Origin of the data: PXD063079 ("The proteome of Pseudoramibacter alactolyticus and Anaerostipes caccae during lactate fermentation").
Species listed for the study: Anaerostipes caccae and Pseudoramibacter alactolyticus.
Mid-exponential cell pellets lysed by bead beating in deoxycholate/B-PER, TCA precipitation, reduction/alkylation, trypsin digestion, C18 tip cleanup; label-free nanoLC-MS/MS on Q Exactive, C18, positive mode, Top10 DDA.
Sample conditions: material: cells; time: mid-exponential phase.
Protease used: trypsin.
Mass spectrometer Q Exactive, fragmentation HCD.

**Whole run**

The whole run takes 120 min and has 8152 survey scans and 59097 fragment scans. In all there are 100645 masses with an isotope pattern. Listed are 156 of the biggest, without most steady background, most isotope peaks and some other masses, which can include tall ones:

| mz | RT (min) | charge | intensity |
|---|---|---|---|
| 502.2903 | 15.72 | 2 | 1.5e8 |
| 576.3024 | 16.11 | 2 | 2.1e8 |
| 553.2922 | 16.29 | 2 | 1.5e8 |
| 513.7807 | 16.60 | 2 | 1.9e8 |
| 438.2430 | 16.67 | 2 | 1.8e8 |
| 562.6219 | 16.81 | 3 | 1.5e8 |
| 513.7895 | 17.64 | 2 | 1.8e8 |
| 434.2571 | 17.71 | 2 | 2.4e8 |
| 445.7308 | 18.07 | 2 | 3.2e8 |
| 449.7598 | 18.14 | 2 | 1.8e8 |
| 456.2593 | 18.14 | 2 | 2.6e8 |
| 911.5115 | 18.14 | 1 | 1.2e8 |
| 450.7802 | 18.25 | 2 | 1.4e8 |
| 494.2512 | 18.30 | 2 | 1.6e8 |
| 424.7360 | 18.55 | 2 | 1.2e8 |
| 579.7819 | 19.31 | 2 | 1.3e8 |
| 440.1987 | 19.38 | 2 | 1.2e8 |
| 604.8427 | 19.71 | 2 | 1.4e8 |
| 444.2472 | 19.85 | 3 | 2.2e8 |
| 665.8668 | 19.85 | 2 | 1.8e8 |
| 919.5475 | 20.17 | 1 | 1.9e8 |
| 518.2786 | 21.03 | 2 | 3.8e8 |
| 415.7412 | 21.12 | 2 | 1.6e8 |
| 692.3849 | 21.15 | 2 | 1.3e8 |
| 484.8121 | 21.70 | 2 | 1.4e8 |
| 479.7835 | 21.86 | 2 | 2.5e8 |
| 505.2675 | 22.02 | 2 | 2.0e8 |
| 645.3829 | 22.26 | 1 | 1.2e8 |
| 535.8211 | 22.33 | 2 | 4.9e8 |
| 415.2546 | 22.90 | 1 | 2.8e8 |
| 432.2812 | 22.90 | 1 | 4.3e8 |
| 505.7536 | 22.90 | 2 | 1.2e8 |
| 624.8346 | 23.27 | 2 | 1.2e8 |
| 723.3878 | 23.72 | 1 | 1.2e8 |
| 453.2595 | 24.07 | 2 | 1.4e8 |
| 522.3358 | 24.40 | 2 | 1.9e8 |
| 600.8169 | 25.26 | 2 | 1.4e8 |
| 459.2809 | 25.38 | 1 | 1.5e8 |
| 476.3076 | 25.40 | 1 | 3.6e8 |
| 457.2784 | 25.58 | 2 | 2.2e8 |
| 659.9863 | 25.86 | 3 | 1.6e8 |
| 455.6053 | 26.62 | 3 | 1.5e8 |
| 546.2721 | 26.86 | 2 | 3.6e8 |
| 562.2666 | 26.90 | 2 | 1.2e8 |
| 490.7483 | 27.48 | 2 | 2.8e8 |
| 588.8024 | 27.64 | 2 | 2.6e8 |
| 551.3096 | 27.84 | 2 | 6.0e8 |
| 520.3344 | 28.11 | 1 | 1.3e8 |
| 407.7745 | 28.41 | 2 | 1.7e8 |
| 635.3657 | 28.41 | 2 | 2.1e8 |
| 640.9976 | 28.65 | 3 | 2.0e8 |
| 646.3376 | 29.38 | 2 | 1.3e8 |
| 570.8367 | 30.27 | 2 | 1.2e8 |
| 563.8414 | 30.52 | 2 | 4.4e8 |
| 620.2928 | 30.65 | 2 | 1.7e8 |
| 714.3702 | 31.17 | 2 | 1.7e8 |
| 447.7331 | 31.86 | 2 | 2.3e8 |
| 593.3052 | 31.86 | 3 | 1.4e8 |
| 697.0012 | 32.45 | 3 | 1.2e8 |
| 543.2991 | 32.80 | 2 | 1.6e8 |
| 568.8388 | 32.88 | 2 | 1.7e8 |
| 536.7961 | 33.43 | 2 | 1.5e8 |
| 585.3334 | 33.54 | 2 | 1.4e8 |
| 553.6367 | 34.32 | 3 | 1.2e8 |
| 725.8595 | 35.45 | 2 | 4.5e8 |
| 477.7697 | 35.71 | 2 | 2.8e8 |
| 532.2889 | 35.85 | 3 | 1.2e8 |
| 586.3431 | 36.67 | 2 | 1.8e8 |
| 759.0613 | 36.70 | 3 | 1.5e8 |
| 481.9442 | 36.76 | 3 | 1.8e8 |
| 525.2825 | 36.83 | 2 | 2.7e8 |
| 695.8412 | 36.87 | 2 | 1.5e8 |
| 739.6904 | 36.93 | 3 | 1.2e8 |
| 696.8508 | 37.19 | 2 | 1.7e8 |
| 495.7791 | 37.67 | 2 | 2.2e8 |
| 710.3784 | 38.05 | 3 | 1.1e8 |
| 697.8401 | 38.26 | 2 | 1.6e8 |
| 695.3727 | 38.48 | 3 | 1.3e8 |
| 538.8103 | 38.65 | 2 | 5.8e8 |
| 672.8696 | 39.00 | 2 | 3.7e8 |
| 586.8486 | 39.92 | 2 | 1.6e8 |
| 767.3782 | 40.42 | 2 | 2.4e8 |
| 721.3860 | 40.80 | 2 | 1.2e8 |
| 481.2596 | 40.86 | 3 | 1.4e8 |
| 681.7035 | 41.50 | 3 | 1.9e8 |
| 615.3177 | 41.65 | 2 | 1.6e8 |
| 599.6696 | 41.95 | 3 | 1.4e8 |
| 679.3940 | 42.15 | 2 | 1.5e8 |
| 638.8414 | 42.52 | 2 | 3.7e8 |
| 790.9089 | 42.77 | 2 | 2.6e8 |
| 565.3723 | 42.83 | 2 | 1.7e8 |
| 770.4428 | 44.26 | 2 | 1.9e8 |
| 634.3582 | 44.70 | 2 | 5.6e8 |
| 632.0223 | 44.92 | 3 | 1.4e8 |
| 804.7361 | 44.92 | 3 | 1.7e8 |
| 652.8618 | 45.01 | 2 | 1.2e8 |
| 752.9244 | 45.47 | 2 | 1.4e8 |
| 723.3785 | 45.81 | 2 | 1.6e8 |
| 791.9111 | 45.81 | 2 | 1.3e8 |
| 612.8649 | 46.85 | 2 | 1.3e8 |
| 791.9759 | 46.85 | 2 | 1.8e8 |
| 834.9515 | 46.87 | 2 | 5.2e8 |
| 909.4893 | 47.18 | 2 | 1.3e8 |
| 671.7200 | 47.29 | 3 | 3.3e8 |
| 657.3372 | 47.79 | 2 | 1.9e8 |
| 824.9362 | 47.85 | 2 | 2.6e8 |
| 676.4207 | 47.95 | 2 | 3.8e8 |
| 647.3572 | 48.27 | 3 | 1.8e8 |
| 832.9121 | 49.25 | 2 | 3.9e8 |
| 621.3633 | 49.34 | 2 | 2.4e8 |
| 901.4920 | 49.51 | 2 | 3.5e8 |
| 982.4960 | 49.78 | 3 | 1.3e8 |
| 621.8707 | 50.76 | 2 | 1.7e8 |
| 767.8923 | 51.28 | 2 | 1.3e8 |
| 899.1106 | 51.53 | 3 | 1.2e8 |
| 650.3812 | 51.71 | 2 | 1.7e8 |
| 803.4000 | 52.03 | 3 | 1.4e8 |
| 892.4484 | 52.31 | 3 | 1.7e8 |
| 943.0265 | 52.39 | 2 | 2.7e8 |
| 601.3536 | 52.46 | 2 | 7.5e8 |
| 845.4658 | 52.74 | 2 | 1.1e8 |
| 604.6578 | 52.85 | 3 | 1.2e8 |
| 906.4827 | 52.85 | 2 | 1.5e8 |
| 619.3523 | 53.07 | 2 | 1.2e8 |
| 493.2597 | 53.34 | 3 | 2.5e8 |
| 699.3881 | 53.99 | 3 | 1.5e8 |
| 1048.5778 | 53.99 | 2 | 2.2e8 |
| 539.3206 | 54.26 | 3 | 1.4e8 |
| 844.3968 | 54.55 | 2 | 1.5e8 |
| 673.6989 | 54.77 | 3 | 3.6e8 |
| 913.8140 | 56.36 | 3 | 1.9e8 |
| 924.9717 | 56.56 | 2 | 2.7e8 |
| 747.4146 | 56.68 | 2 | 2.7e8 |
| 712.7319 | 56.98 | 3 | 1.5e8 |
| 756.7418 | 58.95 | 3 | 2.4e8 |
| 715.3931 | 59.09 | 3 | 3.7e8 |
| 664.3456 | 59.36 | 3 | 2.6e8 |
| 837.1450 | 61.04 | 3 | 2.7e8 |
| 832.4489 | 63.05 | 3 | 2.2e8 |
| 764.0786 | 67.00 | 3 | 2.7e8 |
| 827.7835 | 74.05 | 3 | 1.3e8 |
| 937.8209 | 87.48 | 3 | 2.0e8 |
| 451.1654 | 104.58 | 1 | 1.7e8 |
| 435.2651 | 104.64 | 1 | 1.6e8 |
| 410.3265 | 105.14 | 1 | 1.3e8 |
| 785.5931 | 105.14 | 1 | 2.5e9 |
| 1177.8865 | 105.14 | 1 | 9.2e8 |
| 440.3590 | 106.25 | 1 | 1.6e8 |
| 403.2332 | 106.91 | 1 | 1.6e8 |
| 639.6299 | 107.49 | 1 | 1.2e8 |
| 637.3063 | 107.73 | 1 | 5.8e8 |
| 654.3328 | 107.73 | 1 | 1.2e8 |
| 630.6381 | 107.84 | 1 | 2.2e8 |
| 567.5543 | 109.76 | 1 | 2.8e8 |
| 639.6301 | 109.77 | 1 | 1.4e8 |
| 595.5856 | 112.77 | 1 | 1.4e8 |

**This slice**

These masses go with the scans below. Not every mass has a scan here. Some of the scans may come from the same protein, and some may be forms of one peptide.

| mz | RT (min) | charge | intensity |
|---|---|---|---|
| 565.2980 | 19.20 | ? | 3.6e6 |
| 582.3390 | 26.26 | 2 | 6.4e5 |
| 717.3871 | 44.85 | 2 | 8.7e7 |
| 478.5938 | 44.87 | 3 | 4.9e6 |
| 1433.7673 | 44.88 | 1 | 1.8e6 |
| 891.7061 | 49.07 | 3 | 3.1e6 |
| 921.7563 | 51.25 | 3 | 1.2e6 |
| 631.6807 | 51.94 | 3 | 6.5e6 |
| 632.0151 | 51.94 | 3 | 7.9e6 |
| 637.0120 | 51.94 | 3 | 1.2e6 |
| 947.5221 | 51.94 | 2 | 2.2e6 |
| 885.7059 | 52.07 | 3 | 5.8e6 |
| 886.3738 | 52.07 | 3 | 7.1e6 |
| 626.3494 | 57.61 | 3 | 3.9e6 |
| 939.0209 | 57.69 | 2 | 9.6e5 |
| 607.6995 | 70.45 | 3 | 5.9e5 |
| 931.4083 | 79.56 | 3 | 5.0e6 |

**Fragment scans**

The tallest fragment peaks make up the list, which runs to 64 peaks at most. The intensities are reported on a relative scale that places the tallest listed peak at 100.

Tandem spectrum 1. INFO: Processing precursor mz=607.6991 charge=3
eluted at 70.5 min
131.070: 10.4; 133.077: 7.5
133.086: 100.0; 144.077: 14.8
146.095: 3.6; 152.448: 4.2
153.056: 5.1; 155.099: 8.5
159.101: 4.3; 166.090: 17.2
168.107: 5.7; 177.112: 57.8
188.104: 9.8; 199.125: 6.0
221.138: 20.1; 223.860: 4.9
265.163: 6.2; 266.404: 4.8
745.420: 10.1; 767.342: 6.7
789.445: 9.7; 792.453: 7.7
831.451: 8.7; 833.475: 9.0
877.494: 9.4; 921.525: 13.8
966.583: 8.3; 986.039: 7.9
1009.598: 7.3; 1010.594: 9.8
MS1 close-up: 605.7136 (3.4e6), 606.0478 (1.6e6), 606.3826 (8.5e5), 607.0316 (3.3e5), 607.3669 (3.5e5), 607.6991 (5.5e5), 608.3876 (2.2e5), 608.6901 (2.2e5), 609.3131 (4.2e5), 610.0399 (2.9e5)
Explained peaks: none made
Possible sequences: unknown

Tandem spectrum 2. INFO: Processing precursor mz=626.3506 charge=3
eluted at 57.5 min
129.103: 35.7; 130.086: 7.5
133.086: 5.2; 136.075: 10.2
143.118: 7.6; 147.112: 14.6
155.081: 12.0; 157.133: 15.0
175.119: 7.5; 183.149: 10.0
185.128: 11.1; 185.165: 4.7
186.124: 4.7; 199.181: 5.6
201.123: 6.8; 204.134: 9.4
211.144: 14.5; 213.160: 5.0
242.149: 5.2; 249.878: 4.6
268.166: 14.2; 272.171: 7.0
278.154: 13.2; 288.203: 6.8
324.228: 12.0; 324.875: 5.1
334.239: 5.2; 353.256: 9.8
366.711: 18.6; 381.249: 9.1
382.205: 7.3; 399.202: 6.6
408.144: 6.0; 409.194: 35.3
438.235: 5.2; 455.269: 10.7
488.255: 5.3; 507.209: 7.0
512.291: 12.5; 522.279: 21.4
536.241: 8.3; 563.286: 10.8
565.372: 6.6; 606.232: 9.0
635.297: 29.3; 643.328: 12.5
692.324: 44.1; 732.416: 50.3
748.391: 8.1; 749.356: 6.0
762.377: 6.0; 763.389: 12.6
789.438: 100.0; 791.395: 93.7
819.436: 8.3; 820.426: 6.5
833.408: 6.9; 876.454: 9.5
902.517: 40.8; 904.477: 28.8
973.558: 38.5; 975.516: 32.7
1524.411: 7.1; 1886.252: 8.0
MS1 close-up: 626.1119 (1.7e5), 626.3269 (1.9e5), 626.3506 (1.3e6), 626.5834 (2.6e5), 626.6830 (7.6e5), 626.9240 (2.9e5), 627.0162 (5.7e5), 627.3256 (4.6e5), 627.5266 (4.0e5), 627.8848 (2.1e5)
Explained peaks: 129.103 -> a2 | 130.086 -> y1-NH3 | 136.075 -> immonium Y | 147.112 -> y1 | 155.081 -> int GP | 157.133 -> int IA-CO | 183.149 -> int PL-CO | 185.128 -> int IA | 185.165 -> int VI-CO | 211.144 -> int PL | 213.160 -> int VI | 242.149 -> int AIG | 268.166 -> b3-NH3 | 278.154 -> y2 | 324.228 -> int PLI | 366.711 -> y6++ | 381.249 -> int IGPL | 409.194 -> y3 | 455.269 -> int PLIM | 507.209 -> int YDEV | 522.279 -> y4 | 563.286 -> b5 | 692.324 -> b6 | 732.416 -> y6 | 789.438 -> y7 | 791.395 -> b7 | 902.517 -> y8 | 904.477 -> b8 | 973.558 -> y9 | 975.516 -> b9
Possible sequences:
* GVKYDEVIAIGPLIMMK	0.99

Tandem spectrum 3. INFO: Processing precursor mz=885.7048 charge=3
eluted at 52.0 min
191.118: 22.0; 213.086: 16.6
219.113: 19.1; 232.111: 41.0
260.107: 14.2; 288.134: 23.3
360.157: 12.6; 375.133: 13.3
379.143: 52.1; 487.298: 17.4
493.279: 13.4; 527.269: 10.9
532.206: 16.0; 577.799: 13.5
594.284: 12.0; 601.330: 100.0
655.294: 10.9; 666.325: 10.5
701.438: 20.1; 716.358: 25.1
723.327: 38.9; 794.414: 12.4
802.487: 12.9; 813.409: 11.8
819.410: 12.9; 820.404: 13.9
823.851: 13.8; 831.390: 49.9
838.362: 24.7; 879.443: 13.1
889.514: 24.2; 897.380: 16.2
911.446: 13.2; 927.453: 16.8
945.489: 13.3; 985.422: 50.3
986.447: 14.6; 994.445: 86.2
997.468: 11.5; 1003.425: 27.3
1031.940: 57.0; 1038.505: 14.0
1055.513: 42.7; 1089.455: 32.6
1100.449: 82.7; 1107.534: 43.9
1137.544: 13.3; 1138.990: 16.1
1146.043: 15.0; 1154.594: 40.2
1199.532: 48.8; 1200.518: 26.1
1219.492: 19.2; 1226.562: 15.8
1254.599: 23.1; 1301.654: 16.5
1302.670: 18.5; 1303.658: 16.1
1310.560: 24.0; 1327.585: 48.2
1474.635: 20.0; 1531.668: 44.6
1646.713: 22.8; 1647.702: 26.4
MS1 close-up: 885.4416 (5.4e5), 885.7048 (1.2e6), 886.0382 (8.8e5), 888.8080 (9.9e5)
Explained peaks: 191.118 -> a2 | 213.086 -> int PD | 219.113 -> b2 | 232.111 -> int C[Carbamidomethyl]V-CO | 260.107 -> int C[Carbamidomethyl]V | 360.157 -> int PDF | 375.133 -> int C[Carbamidomethyl]VD | 379.143 -> b3 | 532.206 -> int PDFDG | 594.284 -> y4 | 655.294 -> y10-H2O++ | 723.327 -> y5 | 823.851 -> y13++ | 838.362 -> y6 | 897.380 -> y14++ | 985.422 -> y7 | 1003.425 -> y16++ | 1031.940 -> y17++ | 1089.455 -> y18++ | 1100.449 -> y8 | 1138.990 -> y19++ | 1199.532 -> y9 | 1310.560 -> y10-NH3 | 1327.585 -> y10 | 1474.635 -> y11 | 1531.668 -> y12 | 1646.713 -> y13
Possible sequences:
* FAC[Carbamidomethyl]VDGPDFDGFQVDFDEC[Carbamidomethyl]MKR	0.99

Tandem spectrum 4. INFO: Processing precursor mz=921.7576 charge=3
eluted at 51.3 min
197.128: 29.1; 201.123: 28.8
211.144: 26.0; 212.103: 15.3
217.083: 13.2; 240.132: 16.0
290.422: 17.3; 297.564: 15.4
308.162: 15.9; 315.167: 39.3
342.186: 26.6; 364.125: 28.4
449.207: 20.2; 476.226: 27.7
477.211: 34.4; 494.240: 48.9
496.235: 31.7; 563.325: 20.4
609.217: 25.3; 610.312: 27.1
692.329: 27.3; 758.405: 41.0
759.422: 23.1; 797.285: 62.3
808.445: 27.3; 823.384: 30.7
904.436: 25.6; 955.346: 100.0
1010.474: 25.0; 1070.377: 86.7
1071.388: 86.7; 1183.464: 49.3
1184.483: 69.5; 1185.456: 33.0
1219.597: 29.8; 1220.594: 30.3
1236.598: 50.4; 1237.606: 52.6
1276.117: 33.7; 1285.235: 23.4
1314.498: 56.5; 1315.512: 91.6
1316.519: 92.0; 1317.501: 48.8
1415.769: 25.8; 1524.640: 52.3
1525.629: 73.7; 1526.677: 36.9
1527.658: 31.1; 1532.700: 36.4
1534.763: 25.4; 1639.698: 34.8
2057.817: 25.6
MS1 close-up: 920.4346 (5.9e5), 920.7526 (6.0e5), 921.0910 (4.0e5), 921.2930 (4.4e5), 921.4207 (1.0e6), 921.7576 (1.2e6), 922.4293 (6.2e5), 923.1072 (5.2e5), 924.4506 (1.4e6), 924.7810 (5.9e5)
Explained peaks: 315.167 -> int SLN | 342.186 -> int PIM | 364.125 -> b3-NH3 | 476.226 -> b4-H2O | 477.211 -> b4-NH3 | 494.240 -> b4 | 496.235 -> b9-H2O++ | 609.217 -> y5 | 692.329 -> b6 | 797.285 -> y7 | 823.384 -> b7 | 904.436 -> b8-H2O | 955.346 -> y9 | 1070.377 -> y10 | 1071.388 -> y10 13C | 1183.464 -> y11 | 1219.597 -> b11-NH3 | 1220.594 -> b11-NH3 13C | 1236.598 -> b11 | 1237.606 -> b11 13C | 1314.498 -> y12 | 1315.512 -> y12 13C | 1316.519 -> y12 13C2 | 1524.640 -> y14
Possible sequences:
* QHDIPTMVSLNPIMIDGTGMC[Carbamidomethyl]GGC[Carbamidomethyl]R with an M+3 precursor	0.90

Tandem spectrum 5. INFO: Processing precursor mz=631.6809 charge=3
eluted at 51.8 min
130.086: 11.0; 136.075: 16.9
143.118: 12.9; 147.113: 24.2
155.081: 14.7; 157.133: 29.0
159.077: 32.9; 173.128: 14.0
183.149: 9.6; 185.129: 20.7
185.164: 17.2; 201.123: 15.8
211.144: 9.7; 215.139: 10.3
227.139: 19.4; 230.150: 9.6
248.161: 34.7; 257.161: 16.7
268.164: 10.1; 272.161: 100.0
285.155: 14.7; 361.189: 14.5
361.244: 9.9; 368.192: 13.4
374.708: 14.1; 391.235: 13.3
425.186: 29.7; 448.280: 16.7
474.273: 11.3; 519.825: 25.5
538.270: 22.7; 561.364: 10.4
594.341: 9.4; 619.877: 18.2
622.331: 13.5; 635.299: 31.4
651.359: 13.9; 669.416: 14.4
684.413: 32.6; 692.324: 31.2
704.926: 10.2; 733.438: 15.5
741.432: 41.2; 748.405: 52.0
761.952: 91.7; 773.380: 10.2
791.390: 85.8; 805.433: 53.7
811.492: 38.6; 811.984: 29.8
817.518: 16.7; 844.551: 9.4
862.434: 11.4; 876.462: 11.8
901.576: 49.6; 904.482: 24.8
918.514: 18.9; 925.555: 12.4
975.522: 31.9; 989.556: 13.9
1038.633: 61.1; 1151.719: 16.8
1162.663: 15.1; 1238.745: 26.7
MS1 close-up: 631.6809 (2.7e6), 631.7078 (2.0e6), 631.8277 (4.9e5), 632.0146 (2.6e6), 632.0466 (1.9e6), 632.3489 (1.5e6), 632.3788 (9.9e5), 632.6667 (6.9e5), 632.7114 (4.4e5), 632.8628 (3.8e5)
Against scan 2, this peptide measures about 15.99 Da heavier. Recurring here: scan 2's b6, b7, b8, b9 and y1. Shifted by that mass, divided by the ion's charge: scan 2's y3 to 425.186, y4 to 538.270, y6 to 748.405, y6++ to 374.708, y7 to 805.433.
Explained peaks: 130.086 -> y1-NH3 | 136.075 -> immonium Y | 147.113 -> y1 | 268.164 -> b3-NH3 | 361.189 -> y3-CH4SO | 374.708 -> y6++ | 391.235 -> int VKY | 425.186 -> y3 | 474.273 -> y4-CH4SO | 538.270 -> y4 | 651.359 -> y5 | 684.413 -> y6-CH4SO | 692.324 -> b6 | 741.432 -> y7-CH4SO | 748.405 -> y6 | 773.380 -> b7-H2O | 791.390 -> b7 | 805.433 -> y7 | 904.482 -> b8 | 918.514 -> y8 | 925.555 -> y9-CH4SO | 975.522 -> b9 | 989.556 -> y9
Possible sequences:
* GVKYDEVIAIGPLIM[Oxidation]MK	0.50
* GVKYDEVIAIGPLIMM[Oxidation]K	0.50
These differ only in where the modification sits.
Likely co-fragmented peptide: TGLVGGAVSIHGGIILSITK (3+, m/z 631.71): 159.077 -> b2 | 248.161 -> y2 | 272.161 -> b3 | 361.244 -> y3 | 561.364 -> y5 | 844.551 -> y8 | 901.576 -> y9 | 1038.633 -> y10 | 1151.719 -> y11 | 1238.745 -> y12

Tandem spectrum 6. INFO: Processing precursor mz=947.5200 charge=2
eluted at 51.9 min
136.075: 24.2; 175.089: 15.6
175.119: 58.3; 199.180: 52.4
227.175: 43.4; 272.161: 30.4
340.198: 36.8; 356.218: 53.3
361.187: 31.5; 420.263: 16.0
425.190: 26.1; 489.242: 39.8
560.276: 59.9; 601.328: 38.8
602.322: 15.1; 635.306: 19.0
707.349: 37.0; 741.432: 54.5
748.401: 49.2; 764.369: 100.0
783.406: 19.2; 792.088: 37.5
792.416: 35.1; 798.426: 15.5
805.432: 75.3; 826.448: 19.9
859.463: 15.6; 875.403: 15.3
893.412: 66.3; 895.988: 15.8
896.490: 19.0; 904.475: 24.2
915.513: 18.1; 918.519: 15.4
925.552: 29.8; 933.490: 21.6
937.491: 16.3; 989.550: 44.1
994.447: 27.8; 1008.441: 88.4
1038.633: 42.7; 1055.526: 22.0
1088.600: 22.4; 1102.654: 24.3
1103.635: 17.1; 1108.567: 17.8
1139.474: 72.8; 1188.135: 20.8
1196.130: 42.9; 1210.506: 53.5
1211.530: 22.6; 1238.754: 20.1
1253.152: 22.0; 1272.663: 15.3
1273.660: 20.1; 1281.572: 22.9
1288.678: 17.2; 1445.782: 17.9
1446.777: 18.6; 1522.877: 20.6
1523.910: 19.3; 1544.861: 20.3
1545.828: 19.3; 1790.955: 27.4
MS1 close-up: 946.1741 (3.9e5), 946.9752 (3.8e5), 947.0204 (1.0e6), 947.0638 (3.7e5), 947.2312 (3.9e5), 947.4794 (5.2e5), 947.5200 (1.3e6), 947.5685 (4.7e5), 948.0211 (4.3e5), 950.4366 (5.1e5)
Explained peaks: 136.075 -> immonium Y | 425.190 -> y3 | 741.432 -> y7-CH4SO | 748.401 -> y6 | 805.432 -> y7 | 904.475 -> b8 | 918.519 -> y8 | 925.552 -> y9-CH4SO | 989.550 -> y9 | 1038.633 -> y10-CH4SO | 1088.600 -> b10 | 1102.654 -> y10 | 1445.782 -> y13 | 1446.777 -> y13 13C
Possible sequences:
* GVKYDEVIAIGPLIM[Oxidation]MK with an M+1 precursor	0.55
* GVKYDEVIAIGPLIMM[Oxidation]K with an M+1 precursor	0.30
These differ only in where the modification sits.

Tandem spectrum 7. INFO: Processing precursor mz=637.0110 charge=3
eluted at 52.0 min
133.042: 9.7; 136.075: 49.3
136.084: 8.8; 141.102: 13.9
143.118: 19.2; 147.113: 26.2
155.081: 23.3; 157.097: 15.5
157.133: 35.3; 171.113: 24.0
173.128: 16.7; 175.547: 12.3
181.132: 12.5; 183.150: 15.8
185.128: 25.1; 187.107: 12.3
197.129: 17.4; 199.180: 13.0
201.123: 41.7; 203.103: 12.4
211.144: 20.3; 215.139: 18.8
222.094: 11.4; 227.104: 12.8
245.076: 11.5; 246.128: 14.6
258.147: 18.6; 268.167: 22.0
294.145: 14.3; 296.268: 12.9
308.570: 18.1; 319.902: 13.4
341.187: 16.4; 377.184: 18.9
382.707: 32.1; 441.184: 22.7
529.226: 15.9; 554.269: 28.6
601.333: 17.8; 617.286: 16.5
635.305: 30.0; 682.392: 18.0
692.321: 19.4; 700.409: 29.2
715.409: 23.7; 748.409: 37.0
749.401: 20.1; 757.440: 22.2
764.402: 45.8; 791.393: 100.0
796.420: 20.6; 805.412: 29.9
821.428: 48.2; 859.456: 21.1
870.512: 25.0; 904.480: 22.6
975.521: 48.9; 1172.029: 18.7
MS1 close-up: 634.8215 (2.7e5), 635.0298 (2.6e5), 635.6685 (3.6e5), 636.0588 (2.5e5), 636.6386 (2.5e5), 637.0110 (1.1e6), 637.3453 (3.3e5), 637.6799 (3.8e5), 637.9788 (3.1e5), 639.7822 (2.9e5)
Relative to scan 2, the neutral mass is about 31.98 Da heavier. The peaks in common include scan 2's b6, b7, b8, b9 and y1. Shifted by that mass, divided by the ion's charge: that scan's y3 to 441.184, y4 to 554.269, y6 to 764.402, y6++ to 382.707, y7 to 821.428.
Explained peaks: 136.075 -> immonium Y | 147.113 -> y1 | 157.097 -> b2 | 268.167 -> b3-NH3 | 294.145 -> y2 | 377.184 -> y3-CH4SO | 382.707 -> y6++ | 441.184 -> y3 | 554.269 -> y4 | 692.321 -> b6 | 700.409 -> y6-CH4SO | 764.402 -> y6 | 791.393 -> b7 | 821.428 -> y7 | 870.512 -> y8-CH4SO | 904.480 -> b8 | 975.521 -> b9
Possible sequences:
* GVKYDEVIAIGPLIM[Oxidation]M[Oxidation]K	0.99

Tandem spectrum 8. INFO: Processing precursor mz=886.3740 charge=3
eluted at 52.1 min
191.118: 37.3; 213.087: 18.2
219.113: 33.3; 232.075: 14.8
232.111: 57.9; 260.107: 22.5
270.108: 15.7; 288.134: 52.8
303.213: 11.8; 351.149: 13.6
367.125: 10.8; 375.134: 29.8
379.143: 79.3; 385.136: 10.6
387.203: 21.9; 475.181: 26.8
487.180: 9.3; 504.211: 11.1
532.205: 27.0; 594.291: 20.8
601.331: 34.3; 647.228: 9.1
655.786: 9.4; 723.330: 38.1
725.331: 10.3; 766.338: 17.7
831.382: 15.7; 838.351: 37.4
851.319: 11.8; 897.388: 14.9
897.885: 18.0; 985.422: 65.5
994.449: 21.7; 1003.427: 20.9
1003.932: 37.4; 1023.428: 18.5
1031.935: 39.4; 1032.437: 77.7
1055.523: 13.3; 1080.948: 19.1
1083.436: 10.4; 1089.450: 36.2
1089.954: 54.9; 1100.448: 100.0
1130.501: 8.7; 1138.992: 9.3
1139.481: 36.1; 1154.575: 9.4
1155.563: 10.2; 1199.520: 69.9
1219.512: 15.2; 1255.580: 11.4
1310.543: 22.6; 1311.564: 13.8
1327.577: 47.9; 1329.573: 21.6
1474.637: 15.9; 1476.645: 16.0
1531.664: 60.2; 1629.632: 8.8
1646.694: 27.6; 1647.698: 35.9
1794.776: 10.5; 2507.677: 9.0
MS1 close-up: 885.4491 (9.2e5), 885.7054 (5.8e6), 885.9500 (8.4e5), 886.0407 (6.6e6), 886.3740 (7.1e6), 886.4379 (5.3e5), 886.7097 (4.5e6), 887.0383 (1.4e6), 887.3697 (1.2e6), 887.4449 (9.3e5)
Explained peaks: 191.118 -> a2 | 213.087 -> int PD | 219.113 -> b2 | 232.075 -> int AC[Carbamidomethyl] | 232.111 -> int C[Carbamidomethyl]V-CO | 260.107 -> int C[Carbamidomethyl]V | 270.108 -> int DGP | 303.213 -> y2 | 351.149 -> a3 | 375.134 -> int C[Carbamidomethyl]VD | 379.143 -> b3 | 385.136 -> int DGPD | 475.181 -> int PDFD | 532.205 -> int PDFDG | 594.291 -> y4 | 723.330 -> y5 | 766.338 -> y12++ | 838.351 -> y6 | 897.388 -> y14++ | 897.885 -> y14++ 13C | 985.422 -> y7 | 1003.427 -> y16++ | 1003.932 -> y16++ 13C | 1023.428 -> y17-NH3++ | 1031.935 -> y17++ | 1032.437 -> y17++ 13C | 1089.450 -> y18++ | 1089.954 -> y18++ 13C | 1100.448 -> y8 | 1138.992 -> y19++ | 1199.520 -> y9 | 1310.543 -> y10-NH3 | 1327.577 -> y10 | 1474.637 -> y11 | 1531.664 -> y12 | 1646.694 -> y13 | 1647.698 -> y13 13C
Possible sequences:
* FAC[Carbamidomethyl]VDGPDFDGFQVDFDEC[Carbamidomethyl]MKR with an M+2 precursor	0.99

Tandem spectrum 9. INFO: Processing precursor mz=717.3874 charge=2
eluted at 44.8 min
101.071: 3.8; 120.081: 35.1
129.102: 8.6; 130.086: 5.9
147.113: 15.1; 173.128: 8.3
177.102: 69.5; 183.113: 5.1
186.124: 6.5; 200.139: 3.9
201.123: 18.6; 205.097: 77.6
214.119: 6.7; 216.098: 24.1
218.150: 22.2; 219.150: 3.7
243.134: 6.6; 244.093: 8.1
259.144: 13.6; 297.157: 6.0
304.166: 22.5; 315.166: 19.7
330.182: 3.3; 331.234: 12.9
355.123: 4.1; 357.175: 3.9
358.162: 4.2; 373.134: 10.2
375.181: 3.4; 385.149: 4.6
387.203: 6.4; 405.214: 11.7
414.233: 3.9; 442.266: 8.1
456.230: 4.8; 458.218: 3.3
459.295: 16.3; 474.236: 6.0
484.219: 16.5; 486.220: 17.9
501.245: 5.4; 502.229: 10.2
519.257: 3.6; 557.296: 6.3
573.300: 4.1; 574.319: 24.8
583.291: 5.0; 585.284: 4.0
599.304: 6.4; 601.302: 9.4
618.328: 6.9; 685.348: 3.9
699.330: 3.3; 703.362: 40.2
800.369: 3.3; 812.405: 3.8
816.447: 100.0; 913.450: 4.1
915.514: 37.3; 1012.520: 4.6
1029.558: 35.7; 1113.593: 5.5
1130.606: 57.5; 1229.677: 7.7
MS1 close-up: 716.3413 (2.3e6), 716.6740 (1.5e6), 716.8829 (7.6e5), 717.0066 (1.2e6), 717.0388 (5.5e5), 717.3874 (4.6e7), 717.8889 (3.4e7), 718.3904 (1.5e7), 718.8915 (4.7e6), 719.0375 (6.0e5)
Explained peaks: 101.071 -> immonium Q | 120.081 -> immonium F | 129.102 -> y1-H2O | 130.086 -> y1-NH3 | 147.113 -> y1 | 177.102 -> a2 | 186.124 -> int NV-CO | 200.139 -> y2-H2O | 201.123 -> y2-NH3 | 205.097 -> b2 | 214.119 -> int NV | 216.098 -> int TN | 218.150 -> y2 | 243.134 -> int LE | 244.093 -> int DQ | 297.157 -> int VTN-H2O | 304.166 -> b3 | 315.166 -> int VTN | 331.234 -> y3 | 355.123 -> int EDQ-H2O | 357.175 -> int DQI | 358.162 -> int LED | 373.134 -> int EDQ | 387.203 -> b4-H2O | 405.214 -> b4 | 414.233 -> int VTNV | 442.266 -> y4-NH3 | 459.295 -> y4 | 486.220 -> int LEDQ | 501.245 -> b5-H2O | 502.229 -> b5-NH3 | 519.257 -> b5 | 557.296 -> y5-NH3 | 574.319 -> y5 | 601.302 -> b6-NH3 | 618.328 -> b6 | 685.348 -> y6-H2O | 703.362 -> y6 | 816.447 -> y7 | 915.514 -> y8 | 1029.558 -> y9 | 1130.606 -> y10 | 1229.677 -> y11
Possible sequences:
* GFVTNVLEDQIAK	0.99

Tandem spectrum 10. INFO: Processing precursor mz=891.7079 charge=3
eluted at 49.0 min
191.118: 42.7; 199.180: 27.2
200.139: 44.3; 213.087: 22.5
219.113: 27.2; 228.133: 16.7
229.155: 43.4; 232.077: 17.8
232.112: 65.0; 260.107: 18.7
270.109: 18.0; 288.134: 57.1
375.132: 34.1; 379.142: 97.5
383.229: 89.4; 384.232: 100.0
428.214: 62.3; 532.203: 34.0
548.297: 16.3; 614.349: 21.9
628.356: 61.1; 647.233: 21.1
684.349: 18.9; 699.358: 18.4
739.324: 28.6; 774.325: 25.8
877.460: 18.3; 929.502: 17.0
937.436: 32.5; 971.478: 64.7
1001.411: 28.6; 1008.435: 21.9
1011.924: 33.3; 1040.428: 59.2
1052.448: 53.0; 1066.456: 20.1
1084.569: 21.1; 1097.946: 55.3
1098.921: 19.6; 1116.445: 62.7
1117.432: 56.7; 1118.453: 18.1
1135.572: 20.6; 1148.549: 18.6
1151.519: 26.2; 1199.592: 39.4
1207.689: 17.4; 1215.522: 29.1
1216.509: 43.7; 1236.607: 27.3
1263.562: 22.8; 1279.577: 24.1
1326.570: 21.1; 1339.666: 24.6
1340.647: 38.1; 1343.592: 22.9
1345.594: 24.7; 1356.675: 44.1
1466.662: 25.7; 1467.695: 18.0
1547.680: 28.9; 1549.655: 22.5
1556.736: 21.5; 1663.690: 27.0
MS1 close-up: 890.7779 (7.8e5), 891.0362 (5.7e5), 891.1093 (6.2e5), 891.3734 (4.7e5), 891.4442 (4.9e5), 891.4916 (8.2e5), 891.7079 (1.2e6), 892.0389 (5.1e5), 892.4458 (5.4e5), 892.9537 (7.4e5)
Explained peaks: 191.118 -> a2 | 219.113 -> b2 | 379.142 -> b3 | 739.324 -> y5 | 774.325 -> y12++ | 1001.411 -> y7 | 1052.448 -> y8-CH4SO | 1116.445 -> y8 | 1151.519 -> y9-CH4SO | 1215.522 -> y9 | 1279.577 -> y10-CH4SO | 1326.570 -> y10-NH3 | 1343.592 -> y10 | 1547.680 -> y12
Possible sequences:
* FAC[Carbamidomethyl]VDGPDFDGFQVDFDEC[Carbamidomethyl]M[Oxidation]KR with an M+2 precursor	0.75
* FAC[Carbamidomethyl]VDGPDFDGFQ[Deamidated]VDFDEC[Carbamidomethyl]M[Oxidation]KR with an M+1 precursor	0.15
Deamidation and a 13C precursor both add about 1 Da.

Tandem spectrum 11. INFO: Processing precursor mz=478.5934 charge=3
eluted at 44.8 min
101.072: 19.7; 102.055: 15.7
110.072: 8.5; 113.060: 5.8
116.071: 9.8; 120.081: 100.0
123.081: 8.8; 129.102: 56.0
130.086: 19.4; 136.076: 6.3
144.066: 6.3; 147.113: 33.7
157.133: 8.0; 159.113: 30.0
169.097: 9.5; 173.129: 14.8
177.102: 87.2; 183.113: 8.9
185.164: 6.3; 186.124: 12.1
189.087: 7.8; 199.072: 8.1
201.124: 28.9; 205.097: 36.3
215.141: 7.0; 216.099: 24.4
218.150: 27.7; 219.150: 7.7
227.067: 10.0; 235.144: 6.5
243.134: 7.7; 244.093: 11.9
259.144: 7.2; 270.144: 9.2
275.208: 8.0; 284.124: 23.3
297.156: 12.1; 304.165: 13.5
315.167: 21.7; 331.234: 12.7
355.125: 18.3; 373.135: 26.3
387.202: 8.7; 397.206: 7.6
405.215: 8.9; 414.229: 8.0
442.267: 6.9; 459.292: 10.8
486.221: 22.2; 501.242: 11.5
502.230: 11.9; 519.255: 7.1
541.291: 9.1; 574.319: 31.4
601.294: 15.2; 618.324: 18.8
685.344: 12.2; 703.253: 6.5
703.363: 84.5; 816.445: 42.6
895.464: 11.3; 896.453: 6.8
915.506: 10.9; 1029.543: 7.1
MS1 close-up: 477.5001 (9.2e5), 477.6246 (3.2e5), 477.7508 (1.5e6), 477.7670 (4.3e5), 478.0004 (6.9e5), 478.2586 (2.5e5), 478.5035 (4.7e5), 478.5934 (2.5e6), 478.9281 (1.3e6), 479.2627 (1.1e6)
The same neutral mass as scan 9, at another charge and at about the same time. Recurring here: scan 9's y1, y2, y3, y4, y5, y6, y7 and y8.
Explained peaks: 101.072 -> immonium Q | 102.055 -> immonium E | 120.081 -> immonium F | 129.102 -> y1-H2O | 130.086 -> y1-NH3 | 147.113 -> y1 | 177.102 -> a2 | 201.124 -> y2-NH3 | 205.097 -> b2 | 215.141 -> int LE-CO | 216.099 -> int TN | 218.150 -> y2 | 243.134 -> int LE | 244.093 -> int DQ | 297.156 -> int VTN-H2O | 304.165 -> b3 | 315.167 -> int VTN | 331.234 -> y3 | 355.125 -> int EDQ-H2O | 373.135 -> int EDQ | 387.202 -> b4-H2O | 405.215 -> b4 | 442.267 -> y4-NH3 | 459.292 -> y4 | 486.221 -> int LEDQ | 501.242 -> b5-H2O | 502.230 -> b5-NH3 | 519.255 -> b5 | 574.319 -> y5 | 601.294 -> b6-NH3 | 618.324 -> b6 | 685.344 -> y6-H2O | 703.363 -> y6 | 816.445 -> y7 | 915.506 -> y8
Possible sequences:
* GFVTNVLEDQIAK	0.99

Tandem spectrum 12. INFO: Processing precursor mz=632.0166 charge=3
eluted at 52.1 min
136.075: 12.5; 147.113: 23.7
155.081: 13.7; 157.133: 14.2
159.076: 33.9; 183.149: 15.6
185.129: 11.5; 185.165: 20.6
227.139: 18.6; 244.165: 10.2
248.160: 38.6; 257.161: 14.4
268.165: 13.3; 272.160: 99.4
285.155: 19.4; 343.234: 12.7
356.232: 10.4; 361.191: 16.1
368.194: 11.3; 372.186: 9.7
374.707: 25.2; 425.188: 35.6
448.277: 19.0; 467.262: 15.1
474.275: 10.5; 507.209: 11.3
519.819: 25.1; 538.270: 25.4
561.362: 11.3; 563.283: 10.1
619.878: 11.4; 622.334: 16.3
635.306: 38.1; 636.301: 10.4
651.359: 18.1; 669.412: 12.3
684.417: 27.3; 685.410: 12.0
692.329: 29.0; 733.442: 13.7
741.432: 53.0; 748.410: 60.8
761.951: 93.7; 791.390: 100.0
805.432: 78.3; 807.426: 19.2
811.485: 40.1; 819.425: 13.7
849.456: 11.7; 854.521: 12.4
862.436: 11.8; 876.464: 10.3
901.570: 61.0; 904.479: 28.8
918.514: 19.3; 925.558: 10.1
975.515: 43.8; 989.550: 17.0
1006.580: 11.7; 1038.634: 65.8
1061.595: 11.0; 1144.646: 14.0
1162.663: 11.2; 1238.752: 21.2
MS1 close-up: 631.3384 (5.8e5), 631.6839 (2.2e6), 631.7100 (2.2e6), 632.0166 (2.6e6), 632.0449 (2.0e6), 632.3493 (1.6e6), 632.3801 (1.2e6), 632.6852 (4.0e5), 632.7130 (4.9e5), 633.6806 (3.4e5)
Explained peaks: 136.075 -> immonium Y | 147.113 -> y1 | 268.165 -> b3-NH3 | 361.191 -> y3-CH4SO | 374.707 -> y6++ | 425.188 -> y3 | 474.275 -> y4-CH4SO | 507.209 -> int YDEV | 538.270 -> y4 | 563.283 -> b5 | 651.359 -> y5 | 692.329 -> b6 | 741.432 -> y7-CH4SO | 748.410 -> y6 | 791.390 -> b7 | 805.432 -> y7 | 854.521 -> y8-CH4SO | 904.479 -> b8 | 918.514 -> y8 | 925.558 -> y9-CH4SO | 975.515 -> b9 | 989.550 -> y9 | 1038.634 -> y10-CH4SO
Possible sequences:
* GVKYDEVIAIGPLIMM[Oxidation]K with an M+1 precursor	0.55
* GVKYDEVIAIGPLIM[Oxidation]MK with an M+1 precursor	0.45
These differ only in where the modification sits.

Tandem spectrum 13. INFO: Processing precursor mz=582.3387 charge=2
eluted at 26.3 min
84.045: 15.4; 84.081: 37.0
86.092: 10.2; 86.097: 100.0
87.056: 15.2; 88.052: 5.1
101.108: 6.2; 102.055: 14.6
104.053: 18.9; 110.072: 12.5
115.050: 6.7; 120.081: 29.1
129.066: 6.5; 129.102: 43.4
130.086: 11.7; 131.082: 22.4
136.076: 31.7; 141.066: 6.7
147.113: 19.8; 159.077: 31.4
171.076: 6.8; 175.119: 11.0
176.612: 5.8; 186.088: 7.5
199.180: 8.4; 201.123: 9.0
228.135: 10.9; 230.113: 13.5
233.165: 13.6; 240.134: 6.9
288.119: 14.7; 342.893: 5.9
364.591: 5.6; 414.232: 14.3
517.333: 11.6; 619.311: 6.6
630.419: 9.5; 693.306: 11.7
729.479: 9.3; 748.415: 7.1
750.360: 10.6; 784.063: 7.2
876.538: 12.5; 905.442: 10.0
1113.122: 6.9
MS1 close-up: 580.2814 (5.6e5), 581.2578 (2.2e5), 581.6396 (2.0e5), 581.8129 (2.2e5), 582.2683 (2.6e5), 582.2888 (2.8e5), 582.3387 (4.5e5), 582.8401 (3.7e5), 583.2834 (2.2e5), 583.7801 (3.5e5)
Explained peaks: 84.045 -> immonium E-H2O | 84.081 -> immonium K-NH3 | 86.097 -> immonium L/I | 101.108 -> immonium K | 102.055 -> immonium E | 120.081 -> immonium F | 129.102 -> y1-H2O | 130.086 -> y1-NH3 | 131.082 -> a2 | 141.066 -> b2-H2O | 147.113 -> y1 | 159.077 -> b2 | 288.119 -> b3 | 517.333 -> y4 | 630.419 -> y5 | 729.479 -> y6
Possible sequences:
* SAEFVILKEK	0.99

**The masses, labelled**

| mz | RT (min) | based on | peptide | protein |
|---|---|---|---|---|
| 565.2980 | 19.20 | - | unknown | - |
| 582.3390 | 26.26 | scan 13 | SAEFVILKEK | Oxidoreductase NAD-binding domain protein (B0MGB6) |
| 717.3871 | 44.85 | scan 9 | GFVTNVLEDQIAK | Oxidoreductase NAD-binding domain protein (B0MGB6) |
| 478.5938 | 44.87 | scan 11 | GFVTNVLEDQIAK | Oxidoreductase NAD-binding domain protein (B0MGB6) |
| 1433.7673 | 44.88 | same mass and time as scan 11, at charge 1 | GFVTNVLEDQIAK | Oxidoreductase NAD-binding domain protein (B0MGB6) |
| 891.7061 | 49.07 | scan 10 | FAC[Carbamidomethyl]VDGPDFDGFQVDFDEC[Carbamidomethyl]M[Oxidation]KR with an M+2 precursor (uncertain) | Oxidoreductase NAD-binding domain protein (B0MGB6) |
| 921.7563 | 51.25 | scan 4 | QHDIPTMVSLNPIMIDGTGMC[Carbamidomethyl]GGC[Carbamidomethyl]R with an M+3 precursor | Oxidoreductase NAD-binding domain protein (B0MGB6) |
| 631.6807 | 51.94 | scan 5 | GVKYDEVIAIGPLIM[Oxidation]MK (site uncertain) | Oxidoreductase NAD-binding domain protein (B0MGB6) |
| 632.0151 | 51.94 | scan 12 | GVKYDEVIAIGPLIMM[Oxidation]K with an M+1 precursor (site uncertain) | Oxidoreductase NAD-binding domain protein (B0MGB6) |
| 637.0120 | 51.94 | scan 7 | GVKYDEVIAIGPLIM[Oxidation]M[Oxidation]K | Oxidoreductase NAD-binding domain protein (B0MGB6) |
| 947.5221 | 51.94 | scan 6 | GVKYDEVIAIGPLIM[Oxidation]MK with an M+1 precursor (site uncertain) | Oxidoreductase NAD-binding domain protein (B0MGB6) |
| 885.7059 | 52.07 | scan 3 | FAC[Carbamidomethyl]VDGPDFDGFQVDFDEC[Carbamidomethyl]MKR | Oxidoreductase NAD-binding domain protein (B0MGB6) |
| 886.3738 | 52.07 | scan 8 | FAC[Carbamidomethyl]VDGPDFDGFQVDFDEC[Carbamidomethyl]MKR with an M+2 precursor | Oxidoreductase NAD-binding domain protein (B0MGB6) |
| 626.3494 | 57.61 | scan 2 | GVKYDEVIAIGPLIMMK | Oxidoreductase NAD-binding domain protein (B0MGB6) |
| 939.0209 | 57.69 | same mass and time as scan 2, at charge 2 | GVKYDEVIAIGPLIMMK | Oxidoreductase NAD-binding domain protein (B0MGB6) |
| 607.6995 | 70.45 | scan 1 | unknown | - |
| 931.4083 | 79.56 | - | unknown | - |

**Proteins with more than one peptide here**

- Scans 2, 3, 4, 5, 6, 7, 8, 9, 10, 11, 12 and 13: 5 peptides of Oxidoreductase NAD-binding domain protein (ANACAC_02626, B0MGB6, Anaerostipes caccae). These scans cover residues 119-128, 149-178, 186-210 and 219-240 of its 257 residues.